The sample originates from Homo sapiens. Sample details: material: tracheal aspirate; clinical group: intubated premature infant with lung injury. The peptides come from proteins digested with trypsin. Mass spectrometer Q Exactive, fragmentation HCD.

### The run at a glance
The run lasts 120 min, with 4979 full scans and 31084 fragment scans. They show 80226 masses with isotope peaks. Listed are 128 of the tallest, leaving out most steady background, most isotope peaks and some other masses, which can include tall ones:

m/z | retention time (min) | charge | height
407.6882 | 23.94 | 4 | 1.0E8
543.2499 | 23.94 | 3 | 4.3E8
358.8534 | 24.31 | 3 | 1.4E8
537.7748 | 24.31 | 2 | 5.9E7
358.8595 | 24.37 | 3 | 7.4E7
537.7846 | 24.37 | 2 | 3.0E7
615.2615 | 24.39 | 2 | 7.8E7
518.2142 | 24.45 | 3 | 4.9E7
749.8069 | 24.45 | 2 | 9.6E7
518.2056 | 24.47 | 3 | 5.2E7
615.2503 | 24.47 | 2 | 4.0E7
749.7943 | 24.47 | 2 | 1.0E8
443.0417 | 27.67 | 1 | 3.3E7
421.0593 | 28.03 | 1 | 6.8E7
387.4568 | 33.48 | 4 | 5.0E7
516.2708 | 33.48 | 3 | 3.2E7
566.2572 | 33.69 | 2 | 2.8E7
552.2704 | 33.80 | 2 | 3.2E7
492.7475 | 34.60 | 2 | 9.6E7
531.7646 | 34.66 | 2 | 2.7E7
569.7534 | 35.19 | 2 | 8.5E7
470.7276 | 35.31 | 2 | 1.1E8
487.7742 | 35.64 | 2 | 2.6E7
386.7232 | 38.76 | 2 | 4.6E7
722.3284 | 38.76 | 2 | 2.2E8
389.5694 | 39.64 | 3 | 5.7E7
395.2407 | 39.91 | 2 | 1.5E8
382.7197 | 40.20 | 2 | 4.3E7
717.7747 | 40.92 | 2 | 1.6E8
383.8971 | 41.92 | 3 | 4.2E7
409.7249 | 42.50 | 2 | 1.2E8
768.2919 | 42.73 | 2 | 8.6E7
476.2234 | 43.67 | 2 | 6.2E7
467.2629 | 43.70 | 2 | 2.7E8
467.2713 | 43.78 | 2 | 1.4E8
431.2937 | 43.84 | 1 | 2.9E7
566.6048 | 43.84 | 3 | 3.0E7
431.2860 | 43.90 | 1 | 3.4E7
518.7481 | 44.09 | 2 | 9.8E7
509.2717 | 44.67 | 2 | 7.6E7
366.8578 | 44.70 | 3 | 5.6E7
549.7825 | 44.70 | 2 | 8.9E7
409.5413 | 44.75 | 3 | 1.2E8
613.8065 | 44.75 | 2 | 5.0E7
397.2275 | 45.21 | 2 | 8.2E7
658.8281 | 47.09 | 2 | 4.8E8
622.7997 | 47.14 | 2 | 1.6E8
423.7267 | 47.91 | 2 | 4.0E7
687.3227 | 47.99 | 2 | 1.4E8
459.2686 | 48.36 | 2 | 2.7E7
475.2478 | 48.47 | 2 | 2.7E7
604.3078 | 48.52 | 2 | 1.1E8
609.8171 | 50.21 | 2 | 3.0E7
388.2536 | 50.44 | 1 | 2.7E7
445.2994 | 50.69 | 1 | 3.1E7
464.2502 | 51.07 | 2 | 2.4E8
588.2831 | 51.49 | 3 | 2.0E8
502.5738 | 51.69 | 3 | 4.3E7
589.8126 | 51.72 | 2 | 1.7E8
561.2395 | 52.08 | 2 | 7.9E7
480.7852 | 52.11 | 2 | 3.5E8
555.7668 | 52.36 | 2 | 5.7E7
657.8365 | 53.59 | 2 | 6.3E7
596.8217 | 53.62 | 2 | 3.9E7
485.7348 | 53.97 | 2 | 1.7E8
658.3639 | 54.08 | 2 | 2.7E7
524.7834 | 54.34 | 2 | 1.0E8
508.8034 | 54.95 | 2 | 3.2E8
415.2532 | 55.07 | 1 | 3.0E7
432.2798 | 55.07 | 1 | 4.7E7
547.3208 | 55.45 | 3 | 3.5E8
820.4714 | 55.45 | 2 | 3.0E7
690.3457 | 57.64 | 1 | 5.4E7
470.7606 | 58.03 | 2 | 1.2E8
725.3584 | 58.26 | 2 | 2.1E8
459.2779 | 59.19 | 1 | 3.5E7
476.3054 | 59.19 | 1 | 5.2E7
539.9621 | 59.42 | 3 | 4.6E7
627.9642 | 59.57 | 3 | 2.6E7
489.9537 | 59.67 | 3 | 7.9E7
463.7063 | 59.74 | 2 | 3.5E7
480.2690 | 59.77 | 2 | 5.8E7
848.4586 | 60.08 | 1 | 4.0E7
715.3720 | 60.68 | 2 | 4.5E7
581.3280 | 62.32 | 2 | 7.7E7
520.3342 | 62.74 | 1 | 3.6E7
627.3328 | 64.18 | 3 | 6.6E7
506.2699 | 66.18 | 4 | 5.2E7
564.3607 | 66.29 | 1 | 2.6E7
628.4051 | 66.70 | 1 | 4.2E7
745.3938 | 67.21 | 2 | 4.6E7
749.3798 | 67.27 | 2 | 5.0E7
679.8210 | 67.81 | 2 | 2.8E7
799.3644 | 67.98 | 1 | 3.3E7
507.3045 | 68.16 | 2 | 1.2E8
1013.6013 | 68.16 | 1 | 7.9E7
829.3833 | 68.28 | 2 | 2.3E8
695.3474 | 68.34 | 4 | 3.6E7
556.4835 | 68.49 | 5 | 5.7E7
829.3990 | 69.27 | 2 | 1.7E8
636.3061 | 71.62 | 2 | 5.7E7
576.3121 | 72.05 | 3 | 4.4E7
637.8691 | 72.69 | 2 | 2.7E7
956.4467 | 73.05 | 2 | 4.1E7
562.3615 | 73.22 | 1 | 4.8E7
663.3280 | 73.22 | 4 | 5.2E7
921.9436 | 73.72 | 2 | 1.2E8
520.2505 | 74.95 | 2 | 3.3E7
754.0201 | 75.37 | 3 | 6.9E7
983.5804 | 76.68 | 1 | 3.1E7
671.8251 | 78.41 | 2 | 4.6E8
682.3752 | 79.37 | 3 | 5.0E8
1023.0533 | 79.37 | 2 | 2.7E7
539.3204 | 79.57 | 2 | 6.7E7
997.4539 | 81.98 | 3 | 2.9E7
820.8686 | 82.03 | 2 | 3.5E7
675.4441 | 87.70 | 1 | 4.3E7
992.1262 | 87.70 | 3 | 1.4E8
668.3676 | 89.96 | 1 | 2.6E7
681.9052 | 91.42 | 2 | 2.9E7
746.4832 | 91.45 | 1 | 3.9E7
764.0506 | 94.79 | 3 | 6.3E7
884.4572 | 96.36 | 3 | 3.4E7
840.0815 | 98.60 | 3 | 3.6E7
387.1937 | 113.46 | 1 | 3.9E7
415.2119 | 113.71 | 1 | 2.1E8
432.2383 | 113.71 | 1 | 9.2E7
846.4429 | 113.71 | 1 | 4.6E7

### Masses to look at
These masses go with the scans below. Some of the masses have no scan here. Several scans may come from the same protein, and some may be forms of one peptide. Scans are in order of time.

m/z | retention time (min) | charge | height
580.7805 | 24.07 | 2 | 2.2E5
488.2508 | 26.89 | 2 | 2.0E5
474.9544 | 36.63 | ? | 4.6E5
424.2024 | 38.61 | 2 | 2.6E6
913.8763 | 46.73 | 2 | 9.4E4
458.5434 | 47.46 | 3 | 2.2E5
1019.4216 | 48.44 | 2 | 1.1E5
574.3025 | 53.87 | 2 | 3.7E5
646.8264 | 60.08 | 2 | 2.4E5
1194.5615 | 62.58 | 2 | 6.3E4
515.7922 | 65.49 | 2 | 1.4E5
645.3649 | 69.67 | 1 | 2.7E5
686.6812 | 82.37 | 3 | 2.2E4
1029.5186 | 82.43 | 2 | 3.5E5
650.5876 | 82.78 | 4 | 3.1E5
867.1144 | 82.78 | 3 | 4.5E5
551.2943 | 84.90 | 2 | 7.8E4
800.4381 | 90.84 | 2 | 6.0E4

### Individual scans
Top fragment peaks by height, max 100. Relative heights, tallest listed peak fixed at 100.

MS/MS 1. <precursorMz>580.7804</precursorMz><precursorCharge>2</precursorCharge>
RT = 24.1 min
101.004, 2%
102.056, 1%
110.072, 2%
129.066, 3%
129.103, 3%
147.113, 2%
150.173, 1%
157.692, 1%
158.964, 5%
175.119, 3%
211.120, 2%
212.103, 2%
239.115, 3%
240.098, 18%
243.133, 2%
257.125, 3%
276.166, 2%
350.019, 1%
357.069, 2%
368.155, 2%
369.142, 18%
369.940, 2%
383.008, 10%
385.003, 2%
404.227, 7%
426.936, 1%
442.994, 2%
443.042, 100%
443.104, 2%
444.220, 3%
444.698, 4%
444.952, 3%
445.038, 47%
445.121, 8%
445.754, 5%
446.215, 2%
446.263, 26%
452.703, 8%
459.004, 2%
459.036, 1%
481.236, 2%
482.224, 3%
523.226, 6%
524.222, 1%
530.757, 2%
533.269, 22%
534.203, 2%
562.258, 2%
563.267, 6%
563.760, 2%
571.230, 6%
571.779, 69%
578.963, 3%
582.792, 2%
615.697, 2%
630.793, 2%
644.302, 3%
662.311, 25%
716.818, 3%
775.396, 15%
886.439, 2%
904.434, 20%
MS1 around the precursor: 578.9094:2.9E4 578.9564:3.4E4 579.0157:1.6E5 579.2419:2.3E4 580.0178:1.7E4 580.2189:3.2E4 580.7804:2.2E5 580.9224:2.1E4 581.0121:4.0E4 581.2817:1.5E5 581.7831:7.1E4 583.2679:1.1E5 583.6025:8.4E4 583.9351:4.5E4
What each peak is: 175.12 -> y1 | 276.17 -> y2 | 404.23 -> y3 | 533.27 -> y4 | 662.31 -> y5 | 775.40 -> y6 | 904.43 -> y7 | 257.13 -> b2 | 644.30 -> y5-H2O | 239.12 -> b2-H2O | 240.10 -> b2-NH3 | 368.16 -> b3-H2O | 369.14 -> b3-NH3 | 481.24 -> b4-H2O | 482.22 -> b4-NH3 | 571.78 -> parent-H2O++ | 243.13 -> internal-EL | 102.06 -> imm(E)
Candidate: QQELEEQTR - secure

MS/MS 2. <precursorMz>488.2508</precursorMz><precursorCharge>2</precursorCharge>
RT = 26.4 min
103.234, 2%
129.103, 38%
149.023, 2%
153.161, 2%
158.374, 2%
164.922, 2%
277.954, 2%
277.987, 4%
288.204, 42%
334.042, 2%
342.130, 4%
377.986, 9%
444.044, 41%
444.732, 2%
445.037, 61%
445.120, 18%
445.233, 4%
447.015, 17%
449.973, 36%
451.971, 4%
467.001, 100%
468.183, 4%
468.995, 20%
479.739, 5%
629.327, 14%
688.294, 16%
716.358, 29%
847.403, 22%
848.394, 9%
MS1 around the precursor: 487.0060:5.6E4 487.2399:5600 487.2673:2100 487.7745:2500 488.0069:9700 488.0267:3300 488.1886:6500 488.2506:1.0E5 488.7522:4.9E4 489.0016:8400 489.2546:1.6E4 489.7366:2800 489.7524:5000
What each peak is: 288.20 -> y2 | 629.33 -> y5 | 716.36 -> y6 | 847.40 -> y7 | 688.29 -> b6 | 479.74 -> parent-NH3++ | 342.13 -> internal-PED
Candidate: KMSPEDIR - secure

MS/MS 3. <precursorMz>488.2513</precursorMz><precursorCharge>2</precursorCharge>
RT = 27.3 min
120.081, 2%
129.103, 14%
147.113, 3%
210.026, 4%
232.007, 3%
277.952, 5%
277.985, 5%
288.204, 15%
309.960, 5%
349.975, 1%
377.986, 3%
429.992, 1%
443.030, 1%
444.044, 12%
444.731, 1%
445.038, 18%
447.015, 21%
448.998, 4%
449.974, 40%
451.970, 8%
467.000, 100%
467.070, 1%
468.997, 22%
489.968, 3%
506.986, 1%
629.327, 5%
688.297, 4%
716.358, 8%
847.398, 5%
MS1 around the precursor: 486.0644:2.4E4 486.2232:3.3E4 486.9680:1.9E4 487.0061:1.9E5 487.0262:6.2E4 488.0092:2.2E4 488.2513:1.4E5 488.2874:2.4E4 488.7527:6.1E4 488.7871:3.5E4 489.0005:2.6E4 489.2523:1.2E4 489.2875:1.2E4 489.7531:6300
Same precursor as scan 2. Recurring here: scan 2's b6, y2, y5, y6 and y7.
What each peak is: 288.20 -> y2 | 629.33 -> y5 | 716.36 -> y6 | 847.40 -> y7 | 688.30 -> b6
Candidate: KMSPEDIR - probable

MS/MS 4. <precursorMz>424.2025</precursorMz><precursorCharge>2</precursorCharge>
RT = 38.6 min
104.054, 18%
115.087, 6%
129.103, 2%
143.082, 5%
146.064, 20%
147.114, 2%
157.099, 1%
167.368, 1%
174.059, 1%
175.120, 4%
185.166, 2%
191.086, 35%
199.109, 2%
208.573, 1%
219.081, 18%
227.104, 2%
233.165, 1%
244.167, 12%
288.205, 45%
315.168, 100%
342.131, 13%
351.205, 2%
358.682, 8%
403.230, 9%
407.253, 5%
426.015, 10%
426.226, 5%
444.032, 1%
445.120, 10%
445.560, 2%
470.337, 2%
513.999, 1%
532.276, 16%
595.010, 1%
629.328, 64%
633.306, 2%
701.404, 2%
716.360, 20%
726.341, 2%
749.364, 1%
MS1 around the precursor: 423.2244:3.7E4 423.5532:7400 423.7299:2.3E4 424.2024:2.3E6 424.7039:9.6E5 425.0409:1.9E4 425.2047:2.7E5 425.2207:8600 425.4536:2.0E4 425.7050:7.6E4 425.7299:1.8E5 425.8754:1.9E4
Compared with scan 2, the neutral mass is about 128.10 Da lighter. The peaks in common include that scan's y2, y5 and y6.
What each peak is: 175.12 -> y1 | 288.21 -> y2 | 403.23 -> y3 | 532.28 -> y4 | 629.33 -> y5 | 315.17 -> y5++ | 716.36 -> y6 | 358.68 -> y6++ | 219.08 -> b2 | 191.09 -> a2 | 199.11 -> internal-PE-CO | 227.10 -> internal-PE | 342.13 -> internal-PED | 104.05 -> imm(M)
Candidate: MSPEDIR - secure

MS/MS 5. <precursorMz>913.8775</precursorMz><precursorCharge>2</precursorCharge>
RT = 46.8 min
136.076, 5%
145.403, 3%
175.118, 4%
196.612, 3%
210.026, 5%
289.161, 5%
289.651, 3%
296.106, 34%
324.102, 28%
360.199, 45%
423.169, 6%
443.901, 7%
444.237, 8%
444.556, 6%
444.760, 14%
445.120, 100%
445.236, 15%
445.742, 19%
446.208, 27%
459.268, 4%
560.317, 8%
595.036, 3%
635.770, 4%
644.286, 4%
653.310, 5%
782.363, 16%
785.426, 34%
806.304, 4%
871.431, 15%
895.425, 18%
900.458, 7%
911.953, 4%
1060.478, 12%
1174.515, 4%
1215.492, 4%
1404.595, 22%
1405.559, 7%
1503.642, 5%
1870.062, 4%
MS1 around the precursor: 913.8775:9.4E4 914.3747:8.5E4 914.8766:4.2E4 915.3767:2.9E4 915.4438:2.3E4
What each peak is: 175.12 -> y1 | 289.16 -> y2 | 360.20 -> y3 | 459.27 -> y4 | 560.32 -> y5 | 785.43 -> y7 | 900.46 -> y8 | 1060.48 -> y9 | 1174.52 -> y10 | 1404.60 -> y12 | 1503.64 -> y13 | 324.10 -> b2 | 423.17 -> b3 | 296.11 -> a2 | 136.08 -> imm(Y)
Candidate: C(+57.02)YVDDNC(+57.02)DPQTVANR - secure

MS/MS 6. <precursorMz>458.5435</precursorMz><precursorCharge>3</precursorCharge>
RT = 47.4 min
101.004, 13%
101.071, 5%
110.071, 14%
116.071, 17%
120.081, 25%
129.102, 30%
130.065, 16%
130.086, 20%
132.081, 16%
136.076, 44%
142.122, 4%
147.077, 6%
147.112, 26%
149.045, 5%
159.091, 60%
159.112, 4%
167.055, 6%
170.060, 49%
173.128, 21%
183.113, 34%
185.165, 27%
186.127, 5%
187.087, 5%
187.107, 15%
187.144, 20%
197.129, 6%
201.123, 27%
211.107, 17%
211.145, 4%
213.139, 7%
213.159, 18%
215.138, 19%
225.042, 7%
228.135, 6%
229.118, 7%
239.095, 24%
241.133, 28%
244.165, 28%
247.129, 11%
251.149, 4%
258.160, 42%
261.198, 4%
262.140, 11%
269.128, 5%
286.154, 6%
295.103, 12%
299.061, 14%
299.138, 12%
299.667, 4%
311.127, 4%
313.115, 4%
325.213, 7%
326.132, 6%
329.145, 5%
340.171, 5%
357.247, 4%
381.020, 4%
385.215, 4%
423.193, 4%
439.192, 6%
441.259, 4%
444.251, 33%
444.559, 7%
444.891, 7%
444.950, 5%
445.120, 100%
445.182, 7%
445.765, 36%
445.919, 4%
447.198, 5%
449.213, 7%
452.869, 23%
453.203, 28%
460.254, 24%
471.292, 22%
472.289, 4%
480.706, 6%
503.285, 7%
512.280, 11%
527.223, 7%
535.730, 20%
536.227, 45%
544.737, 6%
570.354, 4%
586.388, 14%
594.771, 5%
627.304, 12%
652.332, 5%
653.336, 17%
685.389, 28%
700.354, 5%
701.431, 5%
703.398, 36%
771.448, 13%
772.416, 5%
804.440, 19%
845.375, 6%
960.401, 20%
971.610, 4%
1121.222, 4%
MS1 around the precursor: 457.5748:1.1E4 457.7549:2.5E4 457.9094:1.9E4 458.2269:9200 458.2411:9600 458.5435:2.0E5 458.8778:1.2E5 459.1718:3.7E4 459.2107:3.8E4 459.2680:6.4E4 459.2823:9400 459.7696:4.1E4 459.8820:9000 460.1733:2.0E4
What each peak is: 147.11 -> y1 | 262.14 -> y2 | 512.28 -> y4 | 627.30 -> y5 | 845.38 -> y7 | 423.19 -> y7++ | 960.40 -> y8 | 480.71 -> y8++ | 544.74 -> y9++ | 286.15 -> b2 | 129.10 -> y1-H2O | 130.09 -> y1-NH3 | 535.73 -> y9-H2O++ | 536.23 -> y9-NH3++ | 258.16 -> a2 | 452.87 -> parent-NH3+++ | 101.07 -> imm(Q) | 110.07 -> imm(H) | 159.09 -> imm(W) | 453.20 -> parent-NH3+++ iso1
Candidate: WVQDSMDHLDK - secure

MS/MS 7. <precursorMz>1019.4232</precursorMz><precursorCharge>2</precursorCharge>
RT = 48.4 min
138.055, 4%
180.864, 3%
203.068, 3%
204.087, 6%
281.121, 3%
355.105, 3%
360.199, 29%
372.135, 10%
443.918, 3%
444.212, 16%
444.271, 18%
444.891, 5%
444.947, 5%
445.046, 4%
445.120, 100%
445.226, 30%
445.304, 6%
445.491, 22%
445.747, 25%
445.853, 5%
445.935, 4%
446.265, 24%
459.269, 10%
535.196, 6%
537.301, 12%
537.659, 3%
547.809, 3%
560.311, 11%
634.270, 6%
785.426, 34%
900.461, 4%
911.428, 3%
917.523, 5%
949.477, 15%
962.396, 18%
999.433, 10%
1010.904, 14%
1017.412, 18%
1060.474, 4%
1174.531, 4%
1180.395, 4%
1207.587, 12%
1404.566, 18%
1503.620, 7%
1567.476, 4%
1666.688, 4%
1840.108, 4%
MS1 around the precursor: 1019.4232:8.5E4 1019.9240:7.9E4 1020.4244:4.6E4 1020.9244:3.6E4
Compared with scan 5, the neutral mass is about 211.09 Da heavier. Recurring here: that scan's y4, y5, y7, y8, y9, y10, y12 and y13. Shifted by that mass: scan 5's b2 to 535.20 (b4 here), b3 to 634.27 (b5 here).
What each peak is: 360.20 -> y3 | 459.27 -> y4 | 560.31 -> y5 | 785.43 -> y7 | 900.46 -> y8 | 1060.47 -> y9 | 1174.53 -> y10 | 1404.57 -> y12 | 1503.62 -> y13 | 1666.69 -> y14 | 962.40 -> y16++ | 372.14 -> b3 | 535.20 -> b4 | 634.27 -> b5 | 355.11 -> b3-NH3 | 1010.90 -> parent-NH3++
Candidate: NPC(+57.02)YVDDNC(+57.02)DPQTVANR - secure

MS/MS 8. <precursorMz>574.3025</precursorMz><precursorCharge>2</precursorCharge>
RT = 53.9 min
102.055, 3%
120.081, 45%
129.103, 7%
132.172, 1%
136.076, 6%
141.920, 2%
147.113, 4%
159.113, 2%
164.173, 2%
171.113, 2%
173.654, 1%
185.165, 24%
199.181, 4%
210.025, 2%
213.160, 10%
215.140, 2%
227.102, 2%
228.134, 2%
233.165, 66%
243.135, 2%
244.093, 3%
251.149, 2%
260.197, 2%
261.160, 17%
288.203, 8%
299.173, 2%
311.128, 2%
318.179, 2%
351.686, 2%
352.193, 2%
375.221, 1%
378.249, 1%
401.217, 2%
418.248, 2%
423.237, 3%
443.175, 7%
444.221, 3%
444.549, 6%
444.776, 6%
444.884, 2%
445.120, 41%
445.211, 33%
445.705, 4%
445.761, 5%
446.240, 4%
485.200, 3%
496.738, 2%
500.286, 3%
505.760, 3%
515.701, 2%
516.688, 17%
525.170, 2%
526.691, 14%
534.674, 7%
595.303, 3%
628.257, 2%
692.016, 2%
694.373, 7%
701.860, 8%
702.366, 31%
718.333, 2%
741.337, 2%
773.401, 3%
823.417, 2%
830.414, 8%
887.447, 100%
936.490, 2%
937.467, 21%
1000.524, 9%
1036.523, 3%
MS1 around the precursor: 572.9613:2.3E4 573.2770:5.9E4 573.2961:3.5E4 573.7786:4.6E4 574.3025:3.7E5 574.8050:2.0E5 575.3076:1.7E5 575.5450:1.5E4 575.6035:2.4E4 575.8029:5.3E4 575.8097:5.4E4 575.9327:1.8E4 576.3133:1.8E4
What each peak is: 147.11 -> y1 | 260.20 -> y2 | 375.22 -> y3 | 702.37 -> y6 | 351.69 -> y6++ | 773.40 -> y7 | 830.41 -> y8 | 887.45 -> y9 | 444.22 -> y9++ | 1000.52 -> y10 | 261.16 -> b2 | 318.18 -> b3 | 446.24 -> b5 | 129.10 -> y1-H2O | 233.17 -> a2 | 171.11 -> internal-LG | 228.13 -> internal-LGG | 299.17 -> internal-LGGA | 443.18 -> internal-PTED | 102.06 -> imm(E) | 120.08 -> imm(F)
Candidate: FLGGAPTEDLK - secure

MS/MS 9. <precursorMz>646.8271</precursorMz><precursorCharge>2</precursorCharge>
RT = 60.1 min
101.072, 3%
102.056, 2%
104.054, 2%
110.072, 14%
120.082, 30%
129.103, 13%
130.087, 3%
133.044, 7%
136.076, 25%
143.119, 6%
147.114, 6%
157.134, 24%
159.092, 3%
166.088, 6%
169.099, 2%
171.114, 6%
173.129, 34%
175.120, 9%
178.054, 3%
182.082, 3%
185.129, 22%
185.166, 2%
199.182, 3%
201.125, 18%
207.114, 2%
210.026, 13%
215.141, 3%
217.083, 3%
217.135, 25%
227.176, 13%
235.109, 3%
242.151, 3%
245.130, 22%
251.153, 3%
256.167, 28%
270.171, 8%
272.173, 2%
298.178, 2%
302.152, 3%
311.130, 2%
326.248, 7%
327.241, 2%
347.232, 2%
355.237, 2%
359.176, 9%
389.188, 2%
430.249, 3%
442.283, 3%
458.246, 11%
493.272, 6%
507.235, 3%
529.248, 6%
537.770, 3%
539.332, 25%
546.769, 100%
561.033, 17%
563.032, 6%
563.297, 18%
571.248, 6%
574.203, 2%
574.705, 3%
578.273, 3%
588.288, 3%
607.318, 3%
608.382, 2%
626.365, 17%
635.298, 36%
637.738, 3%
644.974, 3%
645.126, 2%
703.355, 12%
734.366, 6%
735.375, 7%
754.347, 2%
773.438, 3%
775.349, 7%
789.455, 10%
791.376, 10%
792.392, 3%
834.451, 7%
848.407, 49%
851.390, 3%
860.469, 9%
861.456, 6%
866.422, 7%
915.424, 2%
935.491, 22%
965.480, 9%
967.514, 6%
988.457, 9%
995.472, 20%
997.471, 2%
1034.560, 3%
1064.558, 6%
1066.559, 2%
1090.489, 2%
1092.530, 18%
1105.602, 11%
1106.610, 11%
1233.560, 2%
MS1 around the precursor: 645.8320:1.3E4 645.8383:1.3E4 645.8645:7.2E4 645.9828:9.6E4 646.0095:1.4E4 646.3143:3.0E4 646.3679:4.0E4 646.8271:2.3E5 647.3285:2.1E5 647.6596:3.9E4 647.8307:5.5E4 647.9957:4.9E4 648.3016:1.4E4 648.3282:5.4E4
What each peak is: 175.12 -> y1 | 507.24 -> y5 | 578.27 -> y6 | 635.30 -> y7 | 734.37 -> y8 | 791.38 -> y9 | 848.41 -> y10 | 995.47 -> y11 | 1092.53 -> y12 | 546.77 -> y12++ | 201.13 -> b2 | 298.18 -> b3 | 359.18 -> y8-NH3++ | 537.77 -> y12-H2O++ | 173.13 -> a2 | 302.15 -> internal-PFG | 104.05 -> imm(M) | 120.08 -> imm(F)
Candidate: SLPFGGVGASGMGR - secure

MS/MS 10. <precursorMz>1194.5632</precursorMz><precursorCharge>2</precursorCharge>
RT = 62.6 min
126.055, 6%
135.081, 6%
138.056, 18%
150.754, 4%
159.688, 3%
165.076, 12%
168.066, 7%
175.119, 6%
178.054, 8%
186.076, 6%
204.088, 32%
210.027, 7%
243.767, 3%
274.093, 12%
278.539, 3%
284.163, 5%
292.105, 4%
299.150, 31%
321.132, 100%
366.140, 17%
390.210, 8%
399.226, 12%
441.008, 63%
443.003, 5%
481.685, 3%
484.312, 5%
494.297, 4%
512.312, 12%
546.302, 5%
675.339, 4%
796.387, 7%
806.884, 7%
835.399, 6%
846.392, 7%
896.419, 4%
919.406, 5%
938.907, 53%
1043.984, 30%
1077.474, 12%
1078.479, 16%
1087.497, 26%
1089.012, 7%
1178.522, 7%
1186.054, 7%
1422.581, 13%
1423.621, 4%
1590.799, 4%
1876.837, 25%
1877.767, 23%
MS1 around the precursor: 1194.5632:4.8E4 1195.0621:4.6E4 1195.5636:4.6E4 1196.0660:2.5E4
What each peak is: 175.12 -> y1 | 390.21 -> y3 | 546.30 -> y5 | 675.34 -> y6 | 919.41 -> y8 | 1077.47 -> y10 | 1178.52 -> y11 | 1422.58 -> y13 | 1876.84 -> y17 | 938.91 -> y17++ | 1043.98 -> y19++ | 1087.50 -> y20++ | 399.23 -> b4 | 512.31 -> b5 | 1078.48 -> y20-H2O++ | 284.16 -> b3-H2O | 494.30 -> b5-H2O | 484.31 -> a5 | 1186.05 -> parent-NH3++
Candidate: LTSPLPEEVDETSAEDEGVSQR - secure

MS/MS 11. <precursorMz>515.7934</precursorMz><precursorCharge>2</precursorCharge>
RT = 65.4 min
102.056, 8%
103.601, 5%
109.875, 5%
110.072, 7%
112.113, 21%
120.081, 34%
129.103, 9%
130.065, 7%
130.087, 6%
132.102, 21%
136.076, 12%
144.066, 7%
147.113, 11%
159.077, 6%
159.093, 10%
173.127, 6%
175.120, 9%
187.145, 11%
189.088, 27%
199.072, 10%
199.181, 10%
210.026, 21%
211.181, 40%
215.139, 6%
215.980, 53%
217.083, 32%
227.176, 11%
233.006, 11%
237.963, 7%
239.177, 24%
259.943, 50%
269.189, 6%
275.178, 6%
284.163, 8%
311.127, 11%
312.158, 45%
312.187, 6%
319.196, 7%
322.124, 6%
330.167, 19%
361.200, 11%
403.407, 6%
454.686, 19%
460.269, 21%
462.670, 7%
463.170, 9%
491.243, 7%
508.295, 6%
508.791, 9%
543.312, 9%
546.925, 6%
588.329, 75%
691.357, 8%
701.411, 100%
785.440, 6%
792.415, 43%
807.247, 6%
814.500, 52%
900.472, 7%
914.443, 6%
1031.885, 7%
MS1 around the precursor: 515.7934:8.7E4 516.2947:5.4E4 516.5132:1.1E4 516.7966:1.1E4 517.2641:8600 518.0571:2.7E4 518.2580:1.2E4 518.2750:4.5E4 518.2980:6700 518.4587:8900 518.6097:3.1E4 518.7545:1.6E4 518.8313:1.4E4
What each peak is: 175.12 -> y1 | 361.20 -> y2 | 460.27 -> y3 | 588.33 -> y4 | 701.41 -> y5 | 814.50 -> y6 | 217.08 -> b2 | 330.17 -> b3 | 199.07 -> b2-H2O | 312.16 -> b3-H2O | 189.09 -> a2 | 159.09 -> imm(W)
Candidate: DTIIQVWR - secure

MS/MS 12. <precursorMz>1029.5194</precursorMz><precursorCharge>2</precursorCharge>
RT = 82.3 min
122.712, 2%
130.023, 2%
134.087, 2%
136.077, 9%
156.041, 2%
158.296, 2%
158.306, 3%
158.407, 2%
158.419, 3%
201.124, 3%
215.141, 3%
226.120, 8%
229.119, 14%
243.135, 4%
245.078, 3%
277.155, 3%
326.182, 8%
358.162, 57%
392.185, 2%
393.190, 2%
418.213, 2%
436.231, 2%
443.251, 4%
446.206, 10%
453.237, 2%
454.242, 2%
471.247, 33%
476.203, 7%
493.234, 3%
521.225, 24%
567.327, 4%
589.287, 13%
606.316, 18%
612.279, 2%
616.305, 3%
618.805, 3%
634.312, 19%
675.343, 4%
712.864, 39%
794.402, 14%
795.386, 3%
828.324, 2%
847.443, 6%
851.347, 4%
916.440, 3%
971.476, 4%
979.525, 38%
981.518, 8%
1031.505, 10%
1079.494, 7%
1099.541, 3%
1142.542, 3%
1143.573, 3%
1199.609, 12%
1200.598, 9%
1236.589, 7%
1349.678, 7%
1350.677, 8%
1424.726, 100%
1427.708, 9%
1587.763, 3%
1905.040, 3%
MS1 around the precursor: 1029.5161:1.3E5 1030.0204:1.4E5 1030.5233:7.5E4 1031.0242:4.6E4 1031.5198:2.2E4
What each peak is: 326.18 -> y3 | 454.24 -> y4 | 567.33 -> y5 | 979.53 -> y9 | 1199.61 -> y11 | 1424.73 -> y13 | 712.86 -> y13++ | 794.40 -> y14++ | 229.12 -> b2 | 358.16 -> b3 | 471.25 -> b4 | 634.31 -> b5 | 916.44 -> b8 | 436.23 -> y4-H2O | 453.24 -> b4-H2O | 616.31 -> b5-H2O | 201.12 -> a2 | 443.25 -> a4 | 606.32 -> a5 | 215.14 -> internal-EL-CO | 226.12 -> internal-PQ | 243.14 -> internal-EL | 245.08 -> internal-DE | 277.16 -> internal-LY | 446.21 -> internal-YPQG | 521.23 -> internal-DELY | 136.08 -> imm(Y)
Candidate: LDELYPQGYPESVIQHLG - secure

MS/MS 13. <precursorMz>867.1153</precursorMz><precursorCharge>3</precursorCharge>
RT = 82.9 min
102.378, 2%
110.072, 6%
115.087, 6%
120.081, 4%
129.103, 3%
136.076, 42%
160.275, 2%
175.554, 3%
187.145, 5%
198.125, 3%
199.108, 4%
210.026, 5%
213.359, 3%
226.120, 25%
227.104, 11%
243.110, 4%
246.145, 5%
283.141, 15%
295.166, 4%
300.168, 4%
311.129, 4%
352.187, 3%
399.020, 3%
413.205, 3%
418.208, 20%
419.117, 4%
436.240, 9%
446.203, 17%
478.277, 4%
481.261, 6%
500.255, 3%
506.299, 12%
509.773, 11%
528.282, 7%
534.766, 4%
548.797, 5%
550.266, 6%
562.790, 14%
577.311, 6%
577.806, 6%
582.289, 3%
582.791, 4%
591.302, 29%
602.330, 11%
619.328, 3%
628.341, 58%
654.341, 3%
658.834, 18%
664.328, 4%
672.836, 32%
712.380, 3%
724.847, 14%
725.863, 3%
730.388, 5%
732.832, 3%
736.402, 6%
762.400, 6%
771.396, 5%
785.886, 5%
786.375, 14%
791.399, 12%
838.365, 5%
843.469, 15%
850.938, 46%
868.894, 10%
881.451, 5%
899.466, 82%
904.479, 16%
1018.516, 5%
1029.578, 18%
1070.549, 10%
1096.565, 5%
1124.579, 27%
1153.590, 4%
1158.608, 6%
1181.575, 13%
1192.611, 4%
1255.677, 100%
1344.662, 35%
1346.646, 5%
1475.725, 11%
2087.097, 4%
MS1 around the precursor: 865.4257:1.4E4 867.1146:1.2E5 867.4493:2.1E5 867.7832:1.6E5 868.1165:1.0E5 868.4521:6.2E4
What each peak is: 295.17 -> y2 | 352.19 -> y3 | 602.33 -> y5 | 730.39 -> y6 | 843.47 -> y7 | 1029.58 -> y9 | 1158.61 -> y10 | 1255.68 -> y11 | 628.34 -> y11++ | 850.94 -> y15++ | 736.40 -> b6 | 899.47 -> b7 | 1124.58 -> b9 | 562.79 -> b9++ | 591.30 -> b10++ | 1344.66 -> b11 | 672.84 -> b11++ | 785.89 -> b13++ | 619.33 -> y11-H2O++ | 881.45 -> b7-H2O | 582.29 -> b10-H2O++ | 582.79 -> b10-NH3++ | 664.33 -> b11-NH3++ | 198.13 -> internal-PQ-CO | 199.11 -> internal-PE-CO | 226.12 -> internal-PQ | 227.10 -> internal-PE | 283.14 -> internal-PQG | 413.21 -> internal-PESV | 446.20 -> internal-YPQG | 478.28 -> internal-VIQH | 110.07 -> imm(H) | 136.08 -> imm(Y)
Candidate: HKLDELYPQGYPESVIQHLGYL - secure

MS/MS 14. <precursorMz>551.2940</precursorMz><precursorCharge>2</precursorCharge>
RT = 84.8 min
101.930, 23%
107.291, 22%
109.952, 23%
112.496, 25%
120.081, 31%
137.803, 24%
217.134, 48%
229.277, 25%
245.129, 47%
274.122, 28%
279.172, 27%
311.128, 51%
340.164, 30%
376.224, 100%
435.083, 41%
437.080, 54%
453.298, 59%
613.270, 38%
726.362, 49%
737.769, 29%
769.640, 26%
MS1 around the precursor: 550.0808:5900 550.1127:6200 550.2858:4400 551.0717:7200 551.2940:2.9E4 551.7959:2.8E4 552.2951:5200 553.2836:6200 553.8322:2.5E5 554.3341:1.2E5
What each peak is: 279.17 -> y2 | 376.22 -> y3 | 274.12 -> b2 | 726.36 -> b7 | 340.16 -> internal-PGGQ | 120.08 -> imm(F)
Candidate: LC(+57.02)PGGQLPFL - probable

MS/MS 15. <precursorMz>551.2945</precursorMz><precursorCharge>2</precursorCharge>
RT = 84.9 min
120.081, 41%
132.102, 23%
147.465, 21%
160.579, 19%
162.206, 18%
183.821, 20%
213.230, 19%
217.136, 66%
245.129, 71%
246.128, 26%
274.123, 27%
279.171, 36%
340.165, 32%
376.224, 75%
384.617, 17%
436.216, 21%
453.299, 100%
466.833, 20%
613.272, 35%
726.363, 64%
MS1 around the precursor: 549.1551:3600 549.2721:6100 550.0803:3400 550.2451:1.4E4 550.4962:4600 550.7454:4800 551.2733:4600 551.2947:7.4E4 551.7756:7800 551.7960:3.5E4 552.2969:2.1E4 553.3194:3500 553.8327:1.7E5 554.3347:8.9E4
The same precursor as scan 14 and at about the same time. The peaks in common include scan 14's b2, b7, y2 and y3.
What each peak is: 132.10 -> y1 | 279.17 -> y2 | 376.22 -> y3 | 274.12 -> b2 | 613.27 -> b6 | 726.36 -> b7 | 246.13 -> a2 | 217.14 -> internal-PF-CO | 245.13 -> internal-PF | 340.17 -> internal-PGGQ | 120.08 -> imm(F)
Candidate: LC(+57.02)PGGQLPFL - secure

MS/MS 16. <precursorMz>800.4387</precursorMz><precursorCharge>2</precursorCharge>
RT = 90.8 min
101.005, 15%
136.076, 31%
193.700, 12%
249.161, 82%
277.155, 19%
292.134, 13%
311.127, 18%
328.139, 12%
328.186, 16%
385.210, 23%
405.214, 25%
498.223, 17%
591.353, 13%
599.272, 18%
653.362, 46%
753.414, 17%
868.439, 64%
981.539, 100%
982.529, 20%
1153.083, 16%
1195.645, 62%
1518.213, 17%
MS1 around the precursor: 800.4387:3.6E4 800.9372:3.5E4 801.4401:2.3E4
What each peak is: 753.41 -> y7 | 868.44 -> y8 | 1195.65 -> y11 | 277.16 -> b2 | 405.21 -> b3 | 653.36 -> y12-H2O++ | 249.16 -> a2 | 328.19 -> internal-DIV | 136.08 -> imm(Y)
Candidate: YIQTLLDIVSSYGK - probable

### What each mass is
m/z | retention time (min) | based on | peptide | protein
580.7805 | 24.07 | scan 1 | QQELEEQTR | MSN
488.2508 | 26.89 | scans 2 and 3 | KMSPEDIR | MSLN
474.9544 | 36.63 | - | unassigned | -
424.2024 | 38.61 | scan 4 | MSPEDIR | MSLN
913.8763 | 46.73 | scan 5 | C(+57.02)YVDDNC(+57.02)DPQTVANR | ALDH3B1 (or a close relative)
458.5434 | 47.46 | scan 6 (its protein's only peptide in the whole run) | WVQDSMDHLDK | CCL2 (rests on one peptide)
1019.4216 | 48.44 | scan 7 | NPC(+57.02)YVDDNC(+57.02)DPQTVANR | ALDH3B1 (or a close relative)
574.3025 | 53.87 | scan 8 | FLGGAPTEDLK | MSLN
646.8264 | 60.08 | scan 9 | SLPFGGVGASGMGR | ALDH3B1
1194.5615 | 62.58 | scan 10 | LTSPLPEEVDETSAEDEGVSQR | CLIC1
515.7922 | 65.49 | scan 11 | DTIIQVWR | HEXA
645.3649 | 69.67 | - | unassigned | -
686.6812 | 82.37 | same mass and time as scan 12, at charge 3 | LDELYPQGYPESVIQHLG | MSLN
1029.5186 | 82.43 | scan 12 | LDELYPQGYPESVIQHLG | MSLN
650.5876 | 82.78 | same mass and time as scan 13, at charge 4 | HKLDELYPQGYPESVIQHLGYL | MSLN
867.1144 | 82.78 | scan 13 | HKLDELYPQGYPESVIQHLGYL | MSLN
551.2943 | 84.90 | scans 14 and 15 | LC(+57.02)PGGQLPFL | CLIC1
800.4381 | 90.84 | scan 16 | YIQTLLDIVSSYGK | HEXA

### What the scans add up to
- Scans 2, 3, 4, 8, 12 and 13: 5 peptides of Mesothelin (MSLN, Q13421). These scans cover residues 354-375, 378-385 and 507-517 of its 630 residues.
- Scans 5, 7 and 9: 3 peptides of Aldehyde dehydrogenase family 3 member B1 (ALDH3B1, P43353). These scans cover residues 215-231 and 399-412 of its 468 residues. 2 of the peptides could also come from a close relative.
- Scans 10, 14 and 15: 2 peptides of Chloride intracellular channel protein 1 (CLIC1, O00299). These scans cover residues 58-67 and 144-165 of its 241 residues.
- Scans 11 and 16: 2 peptides of Beta-hexosaminidase subunit alpha (HEXA, P06865). These scans cover residues 355-368 and 386-393 of its 529 residues.